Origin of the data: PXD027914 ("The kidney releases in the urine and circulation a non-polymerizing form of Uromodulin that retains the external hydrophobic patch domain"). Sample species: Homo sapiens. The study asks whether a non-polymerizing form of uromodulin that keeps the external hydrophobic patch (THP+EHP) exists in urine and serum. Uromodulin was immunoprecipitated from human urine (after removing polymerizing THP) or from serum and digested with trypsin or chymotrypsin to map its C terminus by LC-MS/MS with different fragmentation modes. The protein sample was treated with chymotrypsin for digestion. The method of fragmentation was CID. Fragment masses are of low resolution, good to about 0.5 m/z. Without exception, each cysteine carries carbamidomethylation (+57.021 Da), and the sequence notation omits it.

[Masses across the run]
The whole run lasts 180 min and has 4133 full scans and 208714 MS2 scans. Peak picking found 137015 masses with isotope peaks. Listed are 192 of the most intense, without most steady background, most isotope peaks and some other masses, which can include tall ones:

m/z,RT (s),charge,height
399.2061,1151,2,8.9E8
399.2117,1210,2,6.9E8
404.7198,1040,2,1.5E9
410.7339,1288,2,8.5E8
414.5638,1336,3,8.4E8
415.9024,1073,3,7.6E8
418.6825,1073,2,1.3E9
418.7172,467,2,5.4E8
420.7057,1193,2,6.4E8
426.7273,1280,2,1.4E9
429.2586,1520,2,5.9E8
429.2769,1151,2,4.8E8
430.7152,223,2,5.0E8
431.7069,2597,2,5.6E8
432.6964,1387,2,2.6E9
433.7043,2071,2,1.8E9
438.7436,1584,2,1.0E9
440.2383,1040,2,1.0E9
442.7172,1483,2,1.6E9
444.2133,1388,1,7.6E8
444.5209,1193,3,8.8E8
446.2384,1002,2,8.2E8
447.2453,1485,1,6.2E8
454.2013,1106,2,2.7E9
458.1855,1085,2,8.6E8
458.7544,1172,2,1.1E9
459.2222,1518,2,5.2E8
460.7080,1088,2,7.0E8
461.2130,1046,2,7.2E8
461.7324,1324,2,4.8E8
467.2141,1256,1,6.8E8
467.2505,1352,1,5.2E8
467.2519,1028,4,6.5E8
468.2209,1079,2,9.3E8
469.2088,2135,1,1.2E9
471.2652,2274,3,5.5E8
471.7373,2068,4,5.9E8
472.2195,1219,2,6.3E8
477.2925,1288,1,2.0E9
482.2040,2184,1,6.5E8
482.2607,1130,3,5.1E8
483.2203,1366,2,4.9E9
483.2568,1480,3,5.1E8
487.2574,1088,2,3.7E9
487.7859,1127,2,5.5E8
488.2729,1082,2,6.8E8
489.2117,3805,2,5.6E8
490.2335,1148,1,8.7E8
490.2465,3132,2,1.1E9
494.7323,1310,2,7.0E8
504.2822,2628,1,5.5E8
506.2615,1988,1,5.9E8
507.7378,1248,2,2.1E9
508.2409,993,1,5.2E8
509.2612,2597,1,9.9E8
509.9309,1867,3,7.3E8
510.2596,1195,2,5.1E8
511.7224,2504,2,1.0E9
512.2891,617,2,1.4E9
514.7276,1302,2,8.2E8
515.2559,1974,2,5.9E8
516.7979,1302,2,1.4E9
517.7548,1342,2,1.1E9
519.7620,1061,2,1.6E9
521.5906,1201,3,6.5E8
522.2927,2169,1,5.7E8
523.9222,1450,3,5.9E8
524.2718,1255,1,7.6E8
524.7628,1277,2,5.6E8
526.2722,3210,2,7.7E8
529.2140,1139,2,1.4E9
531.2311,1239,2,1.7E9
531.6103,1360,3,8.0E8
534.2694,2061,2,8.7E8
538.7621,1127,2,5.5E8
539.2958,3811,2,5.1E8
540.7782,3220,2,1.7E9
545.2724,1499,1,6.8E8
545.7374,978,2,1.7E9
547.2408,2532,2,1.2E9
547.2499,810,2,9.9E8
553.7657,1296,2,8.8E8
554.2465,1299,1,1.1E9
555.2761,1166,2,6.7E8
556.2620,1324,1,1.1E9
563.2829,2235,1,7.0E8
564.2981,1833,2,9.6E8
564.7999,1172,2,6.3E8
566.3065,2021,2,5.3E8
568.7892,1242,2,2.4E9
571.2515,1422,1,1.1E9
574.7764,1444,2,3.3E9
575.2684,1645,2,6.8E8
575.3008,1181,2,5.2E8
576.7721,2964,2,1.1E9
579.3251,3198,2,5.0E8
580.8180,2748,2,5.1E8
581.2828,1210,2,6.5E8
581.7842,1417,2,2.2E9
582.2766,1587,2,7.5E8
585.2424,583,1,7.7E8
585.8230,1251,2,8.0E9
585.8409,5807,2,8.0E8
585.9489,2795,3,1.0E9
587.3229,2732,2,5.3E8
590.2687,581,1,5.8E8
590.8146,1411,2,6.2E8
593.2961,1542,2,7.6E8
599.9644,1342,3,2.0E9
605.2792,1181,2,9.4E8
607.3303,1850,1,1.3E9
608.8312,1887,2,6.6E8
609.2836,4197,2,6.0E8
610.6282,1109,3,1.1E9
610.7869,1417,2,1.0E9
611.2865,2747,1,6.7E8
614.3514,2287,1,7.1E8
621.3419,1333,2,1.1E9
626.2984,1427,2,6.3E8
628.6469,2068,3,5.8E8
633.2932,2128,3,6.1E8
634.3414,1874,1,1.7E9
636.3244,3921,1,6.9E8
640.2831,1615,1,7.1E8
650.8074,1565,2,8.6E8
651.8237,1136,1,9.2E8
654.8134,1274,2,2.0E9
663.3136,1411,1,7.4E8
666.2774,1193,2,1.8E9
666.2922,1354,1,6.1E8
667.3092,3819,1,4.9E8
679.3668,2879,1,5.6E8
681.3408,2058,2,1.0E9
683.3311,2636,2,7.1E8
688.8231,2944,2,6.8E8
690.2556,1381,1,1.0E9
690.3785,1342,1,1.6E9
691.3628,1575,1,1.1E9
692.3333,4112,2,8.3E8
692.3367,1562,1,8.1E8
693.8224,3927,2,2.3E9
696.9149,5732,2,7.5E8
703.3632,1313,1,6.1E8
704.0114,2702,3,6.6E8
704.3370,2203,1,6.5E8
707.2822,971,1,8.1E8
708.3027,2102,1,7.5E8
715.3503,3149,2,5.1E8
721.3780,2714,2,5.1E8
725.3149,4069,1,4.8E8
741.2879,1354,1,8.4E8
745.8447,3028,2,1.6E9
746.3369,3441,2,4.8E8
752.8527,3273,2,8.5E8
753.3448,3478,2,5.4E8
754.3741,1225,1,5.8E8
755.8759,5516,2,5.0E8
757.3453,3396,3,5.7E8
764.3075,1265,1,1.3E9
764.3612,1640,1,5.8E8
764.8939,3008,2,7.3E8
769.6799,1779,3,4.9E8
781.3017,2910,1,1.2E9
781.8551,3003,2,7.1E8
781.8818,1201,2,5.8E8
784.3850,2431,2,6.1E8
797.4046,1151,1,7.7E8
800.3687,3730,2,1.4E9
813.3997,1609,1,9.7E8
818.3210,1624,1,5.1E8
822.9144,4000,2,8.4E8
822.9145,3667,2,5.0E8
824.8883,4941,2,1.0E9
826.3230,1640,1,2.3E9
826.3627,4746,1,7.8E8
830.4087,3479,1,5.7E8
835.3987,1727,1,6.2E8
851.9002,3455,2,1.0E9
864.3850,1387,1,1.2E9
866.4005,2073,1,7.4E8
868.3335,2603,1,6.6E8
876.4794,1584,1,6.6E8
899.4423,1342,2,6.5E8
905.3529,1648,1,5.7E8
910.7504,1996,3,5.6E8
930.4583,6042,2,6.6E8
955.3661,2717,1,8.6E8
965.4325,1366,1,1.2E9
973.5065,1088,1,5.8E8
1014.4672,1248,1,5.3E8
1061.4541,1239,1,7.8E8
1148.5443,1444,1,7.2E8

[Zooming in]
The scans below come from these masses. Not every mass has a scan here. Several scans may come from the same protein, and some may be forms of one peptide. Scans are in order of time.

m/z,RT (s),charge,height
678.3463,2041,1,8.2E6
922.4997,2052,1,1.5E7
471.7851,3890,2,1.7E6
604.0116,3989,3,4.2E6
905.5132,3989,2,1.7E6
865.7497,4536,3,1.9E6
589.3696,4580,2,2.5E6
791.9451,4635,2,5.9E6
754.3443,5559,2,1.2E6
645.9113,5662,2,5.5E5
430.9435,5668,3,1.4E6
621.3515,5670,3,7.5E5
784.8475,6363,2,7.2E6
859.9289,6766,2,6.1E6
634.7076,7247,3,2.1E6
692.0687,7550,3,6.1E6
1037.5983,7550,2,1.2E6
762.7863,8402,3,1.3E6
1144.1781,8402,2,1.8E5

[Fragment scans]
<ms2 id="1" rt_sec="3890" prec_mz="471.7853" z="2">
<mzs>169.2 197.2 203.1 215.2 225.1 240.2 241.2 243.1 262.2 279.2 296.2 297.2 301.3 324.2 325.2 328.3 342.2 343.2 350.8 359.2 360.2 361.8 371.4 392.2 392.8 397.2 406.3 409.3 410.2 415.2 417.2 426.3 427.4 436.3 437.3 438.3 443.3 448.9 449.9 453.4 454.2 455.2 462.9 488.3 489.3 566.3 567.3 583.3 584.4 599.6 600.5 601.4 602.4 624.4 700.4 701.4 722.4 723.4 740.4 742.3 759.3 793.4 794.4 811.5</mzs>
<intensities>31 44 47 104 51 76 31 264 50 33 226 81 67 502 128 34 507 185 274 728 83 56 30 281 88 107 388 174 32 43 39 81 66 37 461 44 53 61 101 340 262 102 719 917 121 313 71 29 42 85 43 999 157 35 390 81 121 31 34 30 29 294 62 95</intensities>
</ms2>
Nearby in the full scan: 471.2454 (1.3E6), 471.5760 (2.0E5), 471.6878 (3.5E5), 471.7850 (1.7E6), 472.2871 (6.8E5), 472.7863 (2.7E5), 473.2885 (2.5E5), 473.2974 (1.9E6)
Ions assigned: 203.1 = y2+ +AL | 359.2 = y3+ +R | 488.3 = y4+ +E | 601.4 = y5+ +L | 301.3 = y5++ | 700.4 = y6+ +V | 350.8 = y6++ | 243.1 = b2+ +EL | 342.2 = b3+ +V | 740.4 = b6+ +LER | 811.5 = b7+ +A | 406.3 = b7++ | 583.3 = y5-H2O+ | 225.1 = b2-H2O+ | 324.2 = b3-H2O+ | 437.3 = b4-H2O+ | 566.3 = b5-H2O+ | 722.4 = b6-H2O+ | 793.4 = b7-H2O+ | 215.2 = a2+ | 462.9 = prec-H2O++ | 360.2 = y3+ isotope | 438.3 = b4-H2O+ isotope | 489.3 = y4+ isotope | 567.3 = b5-H2O+ isotope | 602.4 = y5+ isotope | 701.4 = y6+ isotope
Proposed sequence: ELVLERAL, probability 0.99
From: Protocadherin gamma-C3 (PCDHGC3, Q9UN70) (or a close relative)

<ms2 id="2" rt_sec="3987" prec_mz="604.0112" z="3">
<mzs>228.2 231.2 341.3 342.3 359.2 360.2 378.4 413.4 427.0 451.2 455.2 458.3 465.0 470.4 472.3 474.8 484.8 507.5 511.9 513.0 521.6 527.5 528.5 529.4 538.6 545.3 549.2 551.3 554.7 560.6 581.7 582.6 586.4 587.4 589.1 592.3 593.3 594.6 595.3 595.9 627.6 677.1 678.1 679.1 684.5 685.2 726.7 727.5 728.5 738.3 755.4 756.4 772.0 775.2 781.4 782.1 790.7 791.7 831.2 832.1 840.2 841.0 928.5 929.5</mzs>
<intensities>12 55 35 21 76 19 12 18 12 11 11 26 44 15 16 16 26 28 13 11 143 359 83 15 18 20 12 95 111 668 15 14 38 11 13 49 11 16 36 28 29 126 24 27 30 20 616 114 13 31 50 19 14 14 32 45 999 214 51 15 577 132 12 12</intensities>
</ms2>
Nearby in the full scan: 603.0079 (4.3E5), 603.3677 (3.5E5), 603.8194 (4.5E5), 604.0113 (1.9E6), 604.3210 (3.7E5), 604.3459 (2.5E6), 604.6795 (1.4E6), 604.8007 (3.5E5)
Ions assigned: 231.2 = y2+ +VL | 359.2 = y3+ +Q | 458.3 = y4+ +V | 684.5 = b6+ | 755.4 = b7+ +A | 627.6 = b12++ | 726.7 = b14++ +VV | 790.7 = b15++ +Q | 527.5 = b15+++ | 840.2 = b16++ +V | 560.6 = b16+++ | 341.3 = y3-H2O+ | 551.3 = b5-H2O+ | 781.4 = b15-H2O++ | 521.6 = b15-H2O+++ or b15-NH3+++ | 677.1 = b13++ or y13-H2O++ | 360.2 = y3+ isotope | 756.4 = b7+ isotope
Proposed sequence: ARVLEDAPSGTRVVQVL, probability 0.99
From: Protocadherin gamma-C3 (PCDHGC3, Q9UN70)

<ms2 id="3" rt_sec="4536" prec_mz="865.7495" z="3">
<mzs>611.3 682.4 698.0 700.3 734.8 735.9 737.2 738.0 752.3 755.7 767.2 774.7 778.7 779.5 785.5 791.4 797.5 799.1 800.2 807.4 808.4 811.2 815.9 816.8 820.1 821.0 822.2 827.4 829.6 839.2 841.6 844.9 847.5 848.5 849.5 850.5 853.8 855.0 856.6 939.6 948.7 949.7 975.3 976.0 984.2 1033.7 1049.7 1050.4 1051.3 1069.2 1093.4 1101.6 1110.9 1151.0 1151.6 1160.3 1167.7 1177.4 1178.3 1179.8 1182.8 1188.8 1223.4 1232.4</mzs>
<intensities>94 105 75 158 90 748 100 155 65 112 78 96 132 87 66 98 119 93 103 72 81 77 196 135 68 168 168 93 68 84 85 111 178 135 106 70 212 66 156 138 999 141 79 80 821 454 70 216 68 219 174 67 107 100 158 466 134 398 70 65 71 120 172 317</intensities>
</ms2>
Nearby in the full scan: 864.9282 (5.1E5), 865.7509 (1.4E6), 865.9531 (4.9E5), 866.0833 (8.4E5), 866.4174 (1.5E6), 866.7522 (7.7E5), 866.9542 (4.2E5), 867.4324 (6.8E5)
Ions assigned: 821.0 = y15++ | 948.7 = y18++ +PGT | 984.2 = y19++ +A | 1033.7 = y20++ +V | 1069.2 = y21++ +A | 1177.4 = y23++ +SE | 700.3 = b7+ | 797.5 = b8+ +P | 1110.9 = b21++ | 1160.3 = b22++ +V | 1188.8 = b23++ +G | 1232.4 = b24++ +S | 611.3 = b6-H2O+ | 682.4 = b7-H2O+ | 1101.6 = b21-H2O++
Proposed sequence: EISEAVAPGTRFPLESAHDPDVGSN, probability 0.99
From: Protocadherin gamma-C3 (PCDHGC3, Q9UN70)

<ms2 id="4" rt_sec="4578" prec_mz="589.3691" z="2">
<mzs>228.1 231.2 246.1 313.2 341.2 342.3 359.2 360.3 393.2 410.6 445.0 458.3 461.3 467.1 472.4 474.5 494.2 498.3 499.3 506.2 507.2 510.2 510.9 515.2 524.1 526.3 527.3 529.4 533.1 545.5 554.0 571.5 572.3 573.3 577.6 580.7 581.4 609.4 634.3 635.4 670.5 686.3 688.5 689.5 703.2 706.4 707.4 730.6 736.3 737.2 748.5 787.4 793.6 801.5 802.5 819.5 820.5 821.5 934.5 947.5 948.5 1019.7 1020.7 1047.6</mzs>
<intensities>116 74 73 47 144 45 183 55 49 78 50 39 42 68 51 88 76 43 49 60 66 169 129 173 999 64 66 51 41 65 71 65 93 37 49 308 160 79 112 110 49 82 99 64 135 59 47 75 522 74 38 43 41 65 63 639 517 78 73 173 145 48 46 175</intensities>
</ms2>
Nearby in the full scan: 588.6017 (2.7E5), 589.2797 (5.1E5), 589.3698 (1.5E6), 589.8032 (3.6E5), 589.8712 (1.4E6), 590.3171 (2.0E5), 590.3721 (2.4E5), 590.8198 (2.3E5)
Ions assigned: 231.2 = y2+ +VL | 472.4 = y4+ +IK | 609.4 = y5+ +H | 819.5 = y7+ +PI | 1019.7 = y9+ +SL | 510.2 = y9++ | 246.1 = b3+ +SAS | 706.4 = b7+ | 947.5 = b9+ +IK | 474.5 = b9++ | 524.1 = b10++ +V | 228.1 = b3-H2O+ | 688.5 = b7-H2O+ | 801.5 = b8-H2O+ | 341.2 = b4-H2O+ or y3-H2O+ | 359.2 = y3+ or b4+ | 580.7 = prec-H2O++
Proposed sequence: SASLPIHIKVL, probability 0.99
From: Protocadherin gamma-C3 (PCDHGC3, Q9UN70)

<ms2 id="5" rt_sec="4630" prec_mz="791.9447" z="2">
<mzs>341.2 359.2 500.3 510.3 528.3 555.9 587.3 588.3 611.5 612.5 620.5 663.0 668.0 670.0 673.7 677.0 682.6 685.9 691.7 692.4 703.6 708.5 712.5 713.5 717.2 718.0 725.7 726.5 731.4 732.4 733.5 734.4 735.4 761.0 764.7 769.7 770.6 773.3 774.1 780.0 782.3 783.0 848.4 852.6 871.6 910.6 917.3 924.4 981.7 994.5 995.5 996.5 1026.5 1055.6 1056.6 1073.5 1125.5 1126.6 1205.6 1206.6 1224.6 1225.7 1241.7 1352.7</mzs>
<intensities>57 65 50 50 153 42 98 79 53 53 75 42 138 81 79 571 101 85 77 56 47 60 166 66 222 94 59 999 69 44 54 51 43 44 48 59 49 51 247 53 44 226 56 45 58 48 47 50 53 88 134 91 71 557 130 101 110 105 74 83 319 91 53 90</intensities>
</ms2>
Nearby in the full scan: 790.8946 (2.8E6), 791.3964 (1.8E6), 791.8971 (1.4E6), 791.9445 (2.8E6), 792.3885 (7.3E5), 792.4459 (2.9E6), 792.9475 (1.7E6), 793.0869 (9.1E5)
Ions assigned: 359.2 = y3+ +QVL | 713.5 = y6+ +RVV | 871.6 = y8+ +GT | 1055.6 = y10+ +PS | 1126.6 = y11+ +A | 1241.7 = y12+ +D | 685.9 = y13++ +E | 1026.5 = b10+ | 1125.5 = b11+ +V | 1224.6 = b12+ +V | 1352.7 = b13+ +Q | 726.5 = b14++ +V | 341.2 = y3-H2O+ | 510.3 = b5-H2O+ | 1206.6 = b12-H2O+ | 500.3 = a5+ | 528.3 = b5+ or y10++ | 677.0 = b13++ or y13-H2O++ | 783.0 = prec-H2O++ | 1056.6 = y10+ isotope | 1225.7 = b12+ isotope
Proposed sequence: VLEDAPSGTRVVQVL, probability 0.99
From: Protocadherin gamma-C3 (PCDHGC3, Q9UN70)

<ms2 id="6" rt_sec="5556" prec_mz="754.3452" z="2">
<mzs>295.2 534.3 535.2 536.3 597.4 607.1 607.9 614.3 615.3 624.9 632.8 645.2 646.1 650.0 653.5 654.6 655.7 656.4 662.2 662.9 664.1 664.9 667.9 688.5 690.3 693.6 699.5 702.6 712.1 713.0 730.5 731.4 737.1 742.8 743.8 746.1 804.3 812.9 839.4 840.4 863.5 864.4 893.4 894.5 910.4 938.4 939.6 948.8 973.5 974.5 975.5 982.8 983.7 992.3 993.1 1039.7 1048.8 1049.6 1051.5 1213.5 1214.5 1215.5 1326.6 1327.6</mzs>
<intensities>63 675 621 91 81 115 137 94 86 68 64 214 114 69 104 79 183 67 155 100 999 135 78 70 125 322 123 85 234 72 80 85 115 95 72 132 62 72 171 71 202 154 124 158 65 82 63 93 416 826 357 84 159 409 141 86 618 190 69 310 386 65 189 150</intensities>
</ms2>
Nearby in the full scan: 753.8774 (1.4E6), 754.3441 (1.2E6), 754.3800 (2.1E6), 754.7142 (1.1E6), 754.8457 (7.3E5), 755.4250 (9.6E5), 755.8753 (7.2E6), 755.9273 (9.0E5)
Ions assigned: 295.2 = y2+ +IY | 863.5 = y8+ | 992.3 = y9+ +E | 645.2 = b6+ | 1213.5 = b12+ | 1326.6 = b13+ +I | 646.1 = b6+ isotope | 993.1 = y9+ isotope | 1327.6 = b13+ isotope
Proposed sequence: ATDLDEGPN(deam)GEIIY, probability 0.60; alternatively anything else, probability 0.40
From: Protocadherin gamma-C3 (PCDHGC3, Q9UN70), if the peptide is right

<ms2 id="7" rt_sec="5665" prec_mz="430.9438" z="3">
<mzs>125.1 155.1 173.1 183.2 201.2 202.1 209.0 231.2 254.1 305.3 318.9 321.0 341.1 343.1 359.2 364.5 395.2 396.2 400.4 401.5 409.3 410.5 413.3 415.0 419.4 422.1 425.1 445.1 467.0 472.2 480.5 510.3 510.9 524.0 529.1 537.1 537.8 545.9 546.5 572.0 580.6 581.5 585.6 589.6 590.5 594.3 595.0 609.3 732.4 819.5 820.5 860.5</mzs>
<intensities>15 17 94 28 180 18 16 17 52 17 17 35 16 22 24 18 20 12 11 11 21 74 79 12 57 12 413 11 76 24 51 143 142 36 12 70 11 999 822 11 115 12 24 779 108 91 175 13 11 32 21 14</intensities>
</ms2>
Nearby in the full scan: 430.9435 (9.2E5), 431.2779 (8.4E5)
Ions assigned: 510.3 = y9++ | 545.9 = y10++ +A | 589.6 = y11++ +S | 201.2 = b2+ +LS | 183.2 = b2-H2O+ | 254.1 = b3-H2O+ | 173.1 = a2+ | 580.6 = b11++ or y11-H2O++ | 425.1 = prec-H2O+++
Proposed sequence: LSASLPIHIKVL, probability 0.99
From: Protocadherin gamma-C3 (PCDHGC3, Q9UN70)

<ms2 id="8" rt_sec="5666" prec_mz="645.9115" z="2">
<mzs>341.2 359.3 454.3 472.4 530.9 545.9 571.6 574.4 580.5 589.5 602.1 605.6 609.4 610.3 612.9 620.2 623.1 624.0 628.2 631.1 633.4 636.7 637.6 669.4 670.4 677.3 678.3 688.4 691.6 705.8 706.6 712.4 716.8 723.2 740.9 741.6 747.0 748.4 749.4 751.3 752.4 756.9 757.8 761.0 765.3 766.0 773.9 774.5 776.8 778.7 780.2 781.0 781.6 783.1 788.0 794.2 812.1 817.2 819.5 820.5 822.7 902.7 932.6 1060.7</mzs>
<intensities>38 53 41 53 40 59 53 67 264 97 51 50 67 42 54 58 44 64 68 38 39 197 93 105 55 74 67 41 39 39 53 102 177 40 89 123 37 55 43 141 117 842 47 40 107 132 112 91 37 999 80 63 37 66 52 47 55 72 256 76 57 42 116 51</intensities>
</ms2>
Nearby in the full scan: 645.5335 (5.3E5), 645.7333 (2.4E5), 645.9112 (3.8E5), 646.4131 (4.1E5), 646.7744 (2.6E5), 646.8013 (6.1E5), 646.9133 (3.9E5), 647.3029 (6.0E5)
Ions assigned: 609.4 = y5+ | 589.5 = y11++ | 1060.7 = b10+ | 580.5 = b11++ or y11-H2O++ | 819.5 = y7+ or b8+ | 932.6 = y8+ or b9+
Proposed sequence: LSASLPIHIKVL, probability 0.99
From: Protocadherin gamma-C3 (PCDHGC3, Q9UN70)

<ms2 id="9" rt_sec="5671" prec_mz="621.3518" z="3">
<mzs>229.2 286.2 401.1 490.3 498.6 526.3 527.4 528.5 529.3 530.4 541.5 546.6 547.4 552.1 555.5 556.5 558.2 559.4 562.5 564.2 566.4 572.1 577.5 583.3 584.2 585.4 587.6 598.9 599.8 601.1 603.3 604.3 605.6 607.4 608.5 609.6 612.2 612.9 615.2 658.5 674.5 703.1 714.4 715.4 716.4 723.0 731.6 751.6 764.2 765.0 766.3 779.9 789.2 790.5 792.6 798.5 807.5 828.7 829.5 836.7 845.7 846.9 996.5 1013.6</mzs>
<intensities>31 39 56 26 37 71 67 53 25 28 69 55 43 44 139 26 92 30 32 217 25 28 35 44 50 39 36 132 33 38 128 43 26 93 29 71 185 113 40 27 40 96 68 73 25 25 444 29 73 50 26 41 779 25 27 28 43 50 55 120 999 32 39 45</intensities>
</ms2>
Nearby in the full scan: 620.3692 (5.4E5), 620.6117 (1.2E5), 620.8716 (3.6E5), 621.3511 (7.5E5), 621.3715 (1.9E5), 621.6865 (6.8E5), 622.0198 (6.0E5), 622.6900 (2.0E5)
Ions assigned: 607.4 = y5+ | 807.5 = y7+ +SL | 674.5 = y13++ | 703.1 = y14++ +G | 731.6 = y15++ +G | 789.2 = y16++ +D | 845.7 = y17++ +L | 564.2 = y17+++ | 286.2 = b3+ +TAL | 401.1 = b4+ +D | 836.7 = y17-H2O++ | 558.2 = y17-H2O+++ | 608.5 = y5+ isotope
Proposed sequence: TALDGGTPALSASLPIHIK, probability 0.90
From: Protocadherin gamma-C3 (PCDHGC3, Q9UN70)

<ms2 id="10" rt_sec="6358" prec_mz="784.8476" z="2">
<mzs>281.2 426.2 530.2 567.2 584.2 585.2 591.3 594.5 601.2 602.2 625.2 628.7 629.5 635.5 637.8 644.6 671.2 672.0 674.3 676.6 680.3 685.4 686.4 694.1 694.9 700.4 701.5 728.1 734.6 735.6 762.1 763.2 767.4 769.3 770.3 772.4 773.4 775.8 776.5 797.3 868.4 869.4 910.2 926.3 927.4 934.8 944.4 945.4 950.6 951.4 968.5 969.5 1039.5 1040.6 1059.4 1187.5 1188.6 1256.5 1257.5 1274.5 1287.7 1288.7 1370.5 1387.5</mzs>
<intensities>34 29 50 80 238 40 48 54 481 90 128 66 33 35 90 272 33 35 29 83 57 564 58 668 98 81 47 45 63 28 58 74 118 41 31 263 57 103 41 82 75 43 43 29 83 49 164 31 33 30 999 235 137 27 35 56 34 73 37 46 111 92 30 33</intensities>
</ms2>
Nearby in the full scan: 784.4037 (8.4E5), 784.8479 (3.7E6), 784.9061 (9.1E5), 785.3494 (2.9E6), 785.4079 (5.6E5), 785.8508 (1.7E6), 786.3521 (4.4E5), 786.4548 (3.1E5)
Ions assigned: 625.2 = y5+ | 772.4 = y6+ +F | 968.5 = y8+ +PV | 1039.5 = y9+ +A | 530.2 = b5+ | 601.2 = b6+ +A | 797.3 = b8+ +PV | 944.4 = b9+ +F | 1059.4 = b10+ +N(deam) | 1187.5 = b11+ +Q | 1274.5 = b12+ +S | 1387.5 = b13+ +L | 950.6 = y8-H2O+ | 584.2 = b6-NH3+ | 680.3 = b7-H2O+ | 926.3 = b9-H2O+ | 927.4 = b9-NH3+ | 1256.5 = b12-H2O+ | 1370.5 = b13-NH3+ | 769.3 = a8+ | 775.8 = prec-H2O++ | 585.2 = b6-NH3+ isotope | 602.2 = b6+ isotope | 773.4 = y6+ isotope | 945.4 = b9+ isotope | 969.5 = y8+ isotope | 1040.6 = y9+ isotope | 1188.6 = b11+ isotope
Proposed sequence: DANDNAPVFN(deam)QSLY, probability 0.90; alternatively DANDNAPVFNQ(deam)SLY, probability 0.05
Localization is not certain.
From: Protocadherin gamma-C3 (PCDHGC3, Q9UN70)

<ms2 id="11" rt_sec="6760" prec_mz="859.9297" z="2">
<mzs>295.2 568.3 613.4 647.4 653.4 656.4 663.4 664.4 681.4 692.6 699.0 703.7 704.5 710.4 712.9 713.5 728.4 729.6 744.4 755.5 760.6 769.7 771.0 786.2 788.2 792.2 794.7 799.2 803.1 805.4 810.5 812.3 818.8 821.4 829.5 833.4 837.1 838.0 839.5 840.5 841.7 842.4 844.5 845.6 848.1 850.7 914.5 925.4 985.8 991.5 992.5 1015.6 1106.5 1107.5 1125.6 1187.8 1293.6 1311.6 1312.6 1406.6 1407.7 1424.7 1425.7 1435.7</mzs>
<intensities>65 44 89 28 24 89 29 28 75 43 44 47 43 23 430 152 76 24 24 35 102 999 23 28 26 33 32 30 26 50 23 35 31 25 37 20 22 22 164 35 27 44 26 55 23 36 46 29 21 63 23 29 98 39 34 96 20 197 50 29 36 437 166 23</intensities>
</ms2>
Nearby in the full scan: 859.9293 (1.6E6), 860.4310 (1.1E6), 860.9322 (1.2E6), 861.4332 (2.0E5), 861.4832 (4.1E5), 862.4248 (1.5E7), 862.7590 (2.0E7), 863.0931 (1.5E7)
Ions assigned: 295.2 = y2+ +IY | 805.4 = y7+ | 991.5 = y9+ +EG | 1106.5 = y10+ +D | 1435.7 = y13+ +TDL | 613.4 = b6+ | 728.4 = b7+ +D | 914.5 = b9+ +EG | 1125.6 = b11+ +PN | 1311.6 = b13+ +GE | 1424.7 = b14+ +I | 844.5 = y8-H2O+ | 710.4 = b7-H2O+ | 839.5 = b8-H2O+ | 1293.6 = b13-H2O+ | 1406.6 = b14-H2O+ | 1407.7 = b14-NH3+ | 829.5 = a8+ | 729.6 = b7+ isotope | 840.5 = b8-H2O+ isotope | 992.5 = y9+ isotope | 1312.6 = b13+ isotope | 1425.7 = b14+ isotope
Proposed sequence: VLATDLDEGPNGEIIY, probability 0.90
From: Protocadherin gamma-C3 (PCDHGC3, Q9UN70)

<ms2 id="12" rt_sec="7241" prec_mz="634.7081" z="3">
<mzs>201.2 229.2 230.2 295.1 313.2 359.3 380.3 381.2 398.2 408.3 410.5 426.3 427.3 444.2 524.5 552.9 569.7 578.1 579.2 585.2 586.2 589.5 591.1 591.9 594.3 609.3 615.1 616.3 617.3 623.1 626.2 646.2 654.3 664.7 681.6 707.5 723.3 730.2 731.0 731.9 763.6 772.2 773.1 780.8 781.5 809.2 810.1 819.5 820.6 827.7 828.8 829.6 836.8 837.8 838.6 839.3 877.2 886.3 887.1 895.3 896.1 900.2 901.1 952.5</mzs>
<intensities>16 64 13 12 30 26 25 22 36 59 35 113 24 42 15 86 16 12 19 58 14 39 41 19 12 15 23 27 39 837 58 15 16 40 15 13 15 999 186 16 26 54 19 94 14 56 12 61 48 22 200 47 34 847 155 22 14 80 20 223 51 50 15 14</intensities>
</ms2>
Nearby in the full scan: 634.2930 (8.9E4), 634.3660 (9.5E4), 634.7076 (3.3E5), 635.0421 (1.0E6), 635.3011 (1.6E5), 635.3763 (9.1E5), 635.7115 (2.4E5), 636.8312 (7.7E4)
Ions assigned: 359.3 = y3+ +KVL | 819.5 = y7+ | 589.5 = y11++ | 730.2 = y14++ +PAL | 780.8 = y15++ +T | 809.2 = y16++ +G | 837.8 = y17++ +G | 895.3 = y18++ +D | 229.2 = b2+ +LD | 444.2 = b5+ +GGT | 836.8 = b17++ | 828.8 = y17-H2O++ | 552.9 = y17-H2O+++ | 426.3 = b5-H2O+ | 886.3 = b18++ or y18-H2O++ | 427.3 = b5-H2O+ isotope
Proposed sequence: LDGGTPALSASLPIHIKVL, probability 0.99
From: Protocadherin gamma-C3 (PCDHGC3, Q9UN70)

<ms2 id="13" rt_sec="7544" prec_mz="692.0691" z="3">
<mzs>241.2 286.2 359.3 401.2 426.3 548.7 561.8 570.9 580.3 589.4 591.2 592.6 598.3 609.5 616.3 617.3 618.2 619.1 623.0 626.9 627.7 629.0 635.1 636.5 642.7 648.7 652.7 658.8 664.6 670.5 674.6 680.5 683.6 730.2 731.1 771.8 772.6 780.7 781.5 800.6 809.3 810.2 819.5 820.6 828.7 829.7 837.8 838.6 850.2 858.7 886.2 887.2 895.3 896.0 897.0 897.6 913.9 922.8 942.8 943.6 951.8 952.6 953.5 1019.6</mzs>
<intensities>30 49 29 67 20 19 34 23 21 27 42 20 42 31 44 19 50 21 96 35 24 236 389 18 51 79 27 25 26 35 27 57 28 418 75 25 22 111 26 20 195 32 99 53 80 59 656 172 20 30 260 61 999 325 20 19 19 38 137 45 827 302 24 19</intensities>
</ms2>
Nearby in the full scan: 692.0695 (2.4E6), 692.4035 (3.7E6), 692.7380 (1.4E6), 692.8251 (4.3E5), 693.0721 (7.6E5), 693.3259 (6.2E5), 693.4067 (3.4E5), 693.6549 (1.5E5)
Against scan 12, the neutral mass is about 172.08 Da heavier. The peaks in common include scan 12's y3+, y7+, y11++, y14++, y15++, y16++, y17++ and y18++. Shifted by that mass: that scan's b2+ to 401.2 (b4+ here), b5+ to 616.3 (b7+ here).
Ions assigned: 359.3 = y3+ +KVL | 609.5 = y5+ +HI | 819.5 = y7+ +PI | 589.4 = y11++ | 730.2 = y14++ +PAL | 780.7 = y15++ +T | 809.3 = y16++ +G | 837.8 = y17++ +G | 895.3 = y18++ +D | 951.8 = y19++ +L | 635.1 = y19+++ | 286.2 = b3+ +TAL | 401.2 = b4+ +D | 616.3 = b7+ +GGT | 828.7 = y17-H2O++ | 886.2 = y18-H2O++ | 942.8 = y19-H2O++ | 598.3 = b7-H2O+ | 617.3 = b7+ isotope | 820.6 = y7+ isotope
Proposed sequence: TALDGGTPALSASLPIHIKVL, probability 0.99
From: Protocadherin gamma-C3 (PCDHGC3, Q9UN70)

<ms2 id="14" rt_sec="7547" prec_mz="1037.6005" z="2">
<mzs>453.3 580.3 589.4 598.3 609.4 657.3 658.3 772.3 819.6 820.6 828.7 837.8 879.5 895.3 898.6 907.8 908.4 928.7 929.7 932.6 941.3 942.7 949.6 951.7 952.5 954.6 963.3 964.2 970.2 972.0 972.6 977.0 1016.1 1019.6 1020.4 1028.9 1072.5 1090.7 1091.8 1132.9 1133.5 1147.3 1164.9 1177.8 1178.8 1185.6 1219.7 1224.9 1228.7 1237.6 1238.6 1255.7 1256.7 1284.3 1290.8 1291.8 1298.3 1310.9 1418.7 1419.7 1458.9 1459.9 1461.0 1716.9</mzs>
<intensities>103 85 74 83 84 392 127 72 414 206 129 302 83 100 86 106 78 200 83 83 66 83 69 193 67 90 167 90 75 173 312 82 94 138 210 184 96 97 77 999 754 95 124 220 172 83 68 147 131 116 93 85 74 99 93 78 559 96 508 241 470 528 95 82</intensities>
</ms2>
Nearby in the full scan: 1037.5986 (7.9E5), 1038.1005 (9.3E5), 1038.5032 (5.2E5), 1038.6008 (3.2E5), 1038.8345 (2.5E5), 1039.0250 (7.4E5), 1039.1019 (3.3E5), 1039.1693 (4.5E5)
Same neutral mass as scan 13, in a different charge state and at about the same time. Shared peaks include scan 13's y5+, y7+, y11++, y17++, y18++ and y19++.
Ions assigned: 609.4 = y5+ | 819.6 = y7+ +PI | 932.6 = y8+ +L | 1019.6 = y9+ +S | 1090.7 = y10+ +A | 1177.8 = y11+ +S | 589.4 = y11++ | 1290.8 = y12+ +L | 1458.9 = y14+ +PA | 837.8 = y17++ +GGT | 895.3 = y18++ +D | 951.7 = y19++ +L | 1255.7 = b14+ | 972.0 = b20++ | 828.7 = y17-H2O++ | 598.3 = b7-H2O+ | 879.5 = b10-H2O+ | 1237.6 = b14-H2O+ | 1028.9 = prec-H2O++ | 820.6 = y7+ isotope | 1091.8 = y10+ isotope | 1178.8 = y11+ isotope | 1238.6 = b14-H2O+ isotope | 1256.7 = b14+ isotope | 1291.8 = y12+ isotope | 1459.9 = y14+ isotope
Proposed sequence: TALDGGTPALSASLPIHIKVL, probability 0.99
From: Protocadherin gamma-C3 (PCDHGC3, Q9UN70)

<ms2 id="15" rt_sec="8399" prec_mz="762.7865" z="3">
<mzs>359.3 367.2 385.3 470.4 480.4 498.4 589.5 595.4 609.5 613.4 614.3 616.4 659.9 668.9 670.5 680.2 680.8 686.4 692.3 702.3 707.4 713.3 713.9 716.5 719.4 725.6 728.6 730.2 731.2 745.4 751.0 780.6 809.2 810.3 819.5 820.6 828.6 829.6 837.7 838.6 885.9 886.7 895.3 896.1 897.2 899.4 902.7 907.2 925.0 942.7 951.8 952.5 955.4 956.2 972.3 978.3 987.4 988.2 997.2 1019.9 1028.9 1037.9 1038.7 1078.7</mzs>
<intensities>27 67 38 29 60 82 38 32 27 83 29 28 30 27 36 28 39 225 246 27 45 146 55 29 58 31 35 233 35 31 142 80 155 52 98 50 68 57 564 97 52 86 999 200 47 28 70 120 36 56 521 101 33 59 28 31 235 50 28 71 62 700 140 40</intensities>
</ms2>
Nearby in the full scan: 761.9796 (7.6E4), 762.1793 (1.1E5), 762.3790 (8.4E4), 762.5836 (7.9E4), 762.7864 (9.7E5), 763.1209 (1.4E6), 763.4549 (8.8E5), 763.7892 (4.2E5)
Relative to scan 14, this peptide measures about 212.15 Da heavier. Recurring here: scan 14's y5+, y7+, y11++, y17++, y18++ and y19++.
Ions assigned: 359.3 = y3+ +KVL | 609.5 = y5+ +HI | 819.5 = y7+ +PI | 589.5 = y11++ | 730.2 = y14++ +PAL | 780.6 = y15++ +T | 809.2 = y16++ +G | 837.7 = y17++ +G | 895.3 = y18++ +D | 951.8 = y19++ +L | 987.4 = y20++ +A | 1037.9 = y21++ +T | 692.3 = y21+++ | 385.3 = b4+ | 498.4 = b5+ +L | 613.4 = b6+ +D | 670.5 = b7+ +G | 367.2 = b4-H2O+ | 595.4 = b6-H2O+ | 614.3 = b6+ isotope | 820.6 = y7+ isotope
Proposed sequence: VLTALDGGTPALSASLPIHIKVL, probability 0.99
From: Protocadherin gamma-C3 (PCDHGC3, Q9UN70)

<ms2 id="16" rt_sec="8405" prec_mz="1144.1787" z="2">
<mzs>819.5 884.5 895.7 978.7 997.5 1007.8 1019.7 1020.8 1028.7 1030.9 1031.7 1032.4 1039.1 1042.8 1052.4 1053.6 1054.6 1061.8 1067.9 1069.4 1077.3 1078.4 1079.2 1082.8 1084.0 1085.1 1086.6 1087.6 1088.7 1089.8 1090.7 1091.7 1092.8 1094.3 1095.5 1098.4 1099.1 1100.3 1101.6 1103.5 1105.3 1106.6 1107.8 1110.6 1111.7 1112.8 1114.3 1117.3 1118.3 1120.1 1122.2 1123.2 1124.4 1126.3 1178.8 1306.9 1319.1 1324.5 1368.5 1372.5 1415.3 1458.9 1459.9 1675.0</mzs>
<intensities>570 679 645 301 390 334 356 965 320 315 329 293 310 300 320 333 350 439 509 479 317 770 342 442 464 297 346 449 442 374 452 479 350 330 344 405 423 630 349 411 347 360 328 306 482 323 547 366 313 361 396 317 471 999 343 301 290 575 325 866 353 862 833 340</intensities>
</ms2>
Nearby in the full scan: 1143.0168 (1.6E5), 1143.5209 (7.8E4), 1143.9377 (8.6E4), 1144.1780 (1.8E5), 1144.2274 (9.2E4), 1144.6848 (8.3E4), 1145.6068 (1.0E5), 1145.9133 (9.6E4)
Ions assigned: 819.5 = y7+ | 1019.7 = y9+ +SL | 1090.7 = y10+ +A | 1458.9 = y14+ | 1094.3 = y22++ | 1459.9 = y14+ isotope
Proposed sequence: VLTALDGGTPALSASLPIHIKVL selected as M+1, probability 0.80; alternatively anything else, probability 0.20
From: Protocadherin gamma-C3 (PCDHGC3, Q9UN70), if the peptide is right

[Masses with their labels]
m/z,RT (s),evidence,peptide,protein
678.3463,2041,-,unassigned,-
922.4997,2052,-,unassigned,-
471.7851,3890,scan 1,ELVLERAL,PCDHGC3 (or a close relative)
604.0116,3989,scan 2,ARVLEDAPSGTRVVQVL,PCDHGC3
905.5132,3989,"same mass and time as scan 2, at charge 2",ARVLEDAPSGTRVVQVL,PCDHGC3
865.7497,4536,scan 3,EISEAVAPGTRFPLESAHDPDVGSN,PCDHGC3
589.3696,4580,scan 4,SASLPIHIKVL,PCDHGC3
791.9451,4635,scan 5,VLEDAPSGTRVVQVL,PCDHGC3
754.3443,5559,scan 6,ATDLDEGPN(deam)GEIIY (uncertain),"PCDHGC3, if the peptide is right"
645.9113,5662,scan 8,LSASLPIHIKVL,PCDHGC3
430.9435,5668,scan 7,LSASLPIHIKVL,PCDHGC3
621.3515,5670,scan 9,TALDGGTPALSASLPIHIK,PCDHGC3
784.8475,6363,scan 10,DANDNAPVFN(deam)QSLY (site uncertain),PCDHGC3
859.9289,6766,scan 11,VLATDLDEGPNGEIIY,PCDHGC3
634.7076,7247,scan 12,LDGGTPALSASLPIHIKVL,PCDHGC3
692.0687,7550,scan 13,TALDGGTPALSASLPIHIKVL,PCDHGC3
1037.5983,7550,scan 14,TALDGGTPALSASLPIHIKVL,PCDHGC3
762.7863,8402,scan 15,VLTALDGGTPALSASLPIHIKVL,PCDHGC3
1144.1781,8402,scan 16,VLTALDGGTPALSASLPIHIKVL selected as M+1 (uncertain),"PCDHGC3, if the peptide is right"

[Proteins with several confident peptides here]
- Scans 1, 2, 3, 4, 5, 7, 8, 9, 10, 11, 12, 13, 14 and 15: 12 peptides of Protocadherin gamma-C3 (PCDHGC3, Q9UN70). These scans cover residues 143-167, 195-202, 213-249 and 251-281 of its 934 residues. 1 of the peptides could also come from a close relative. Scans 6 and 16 may belong here too.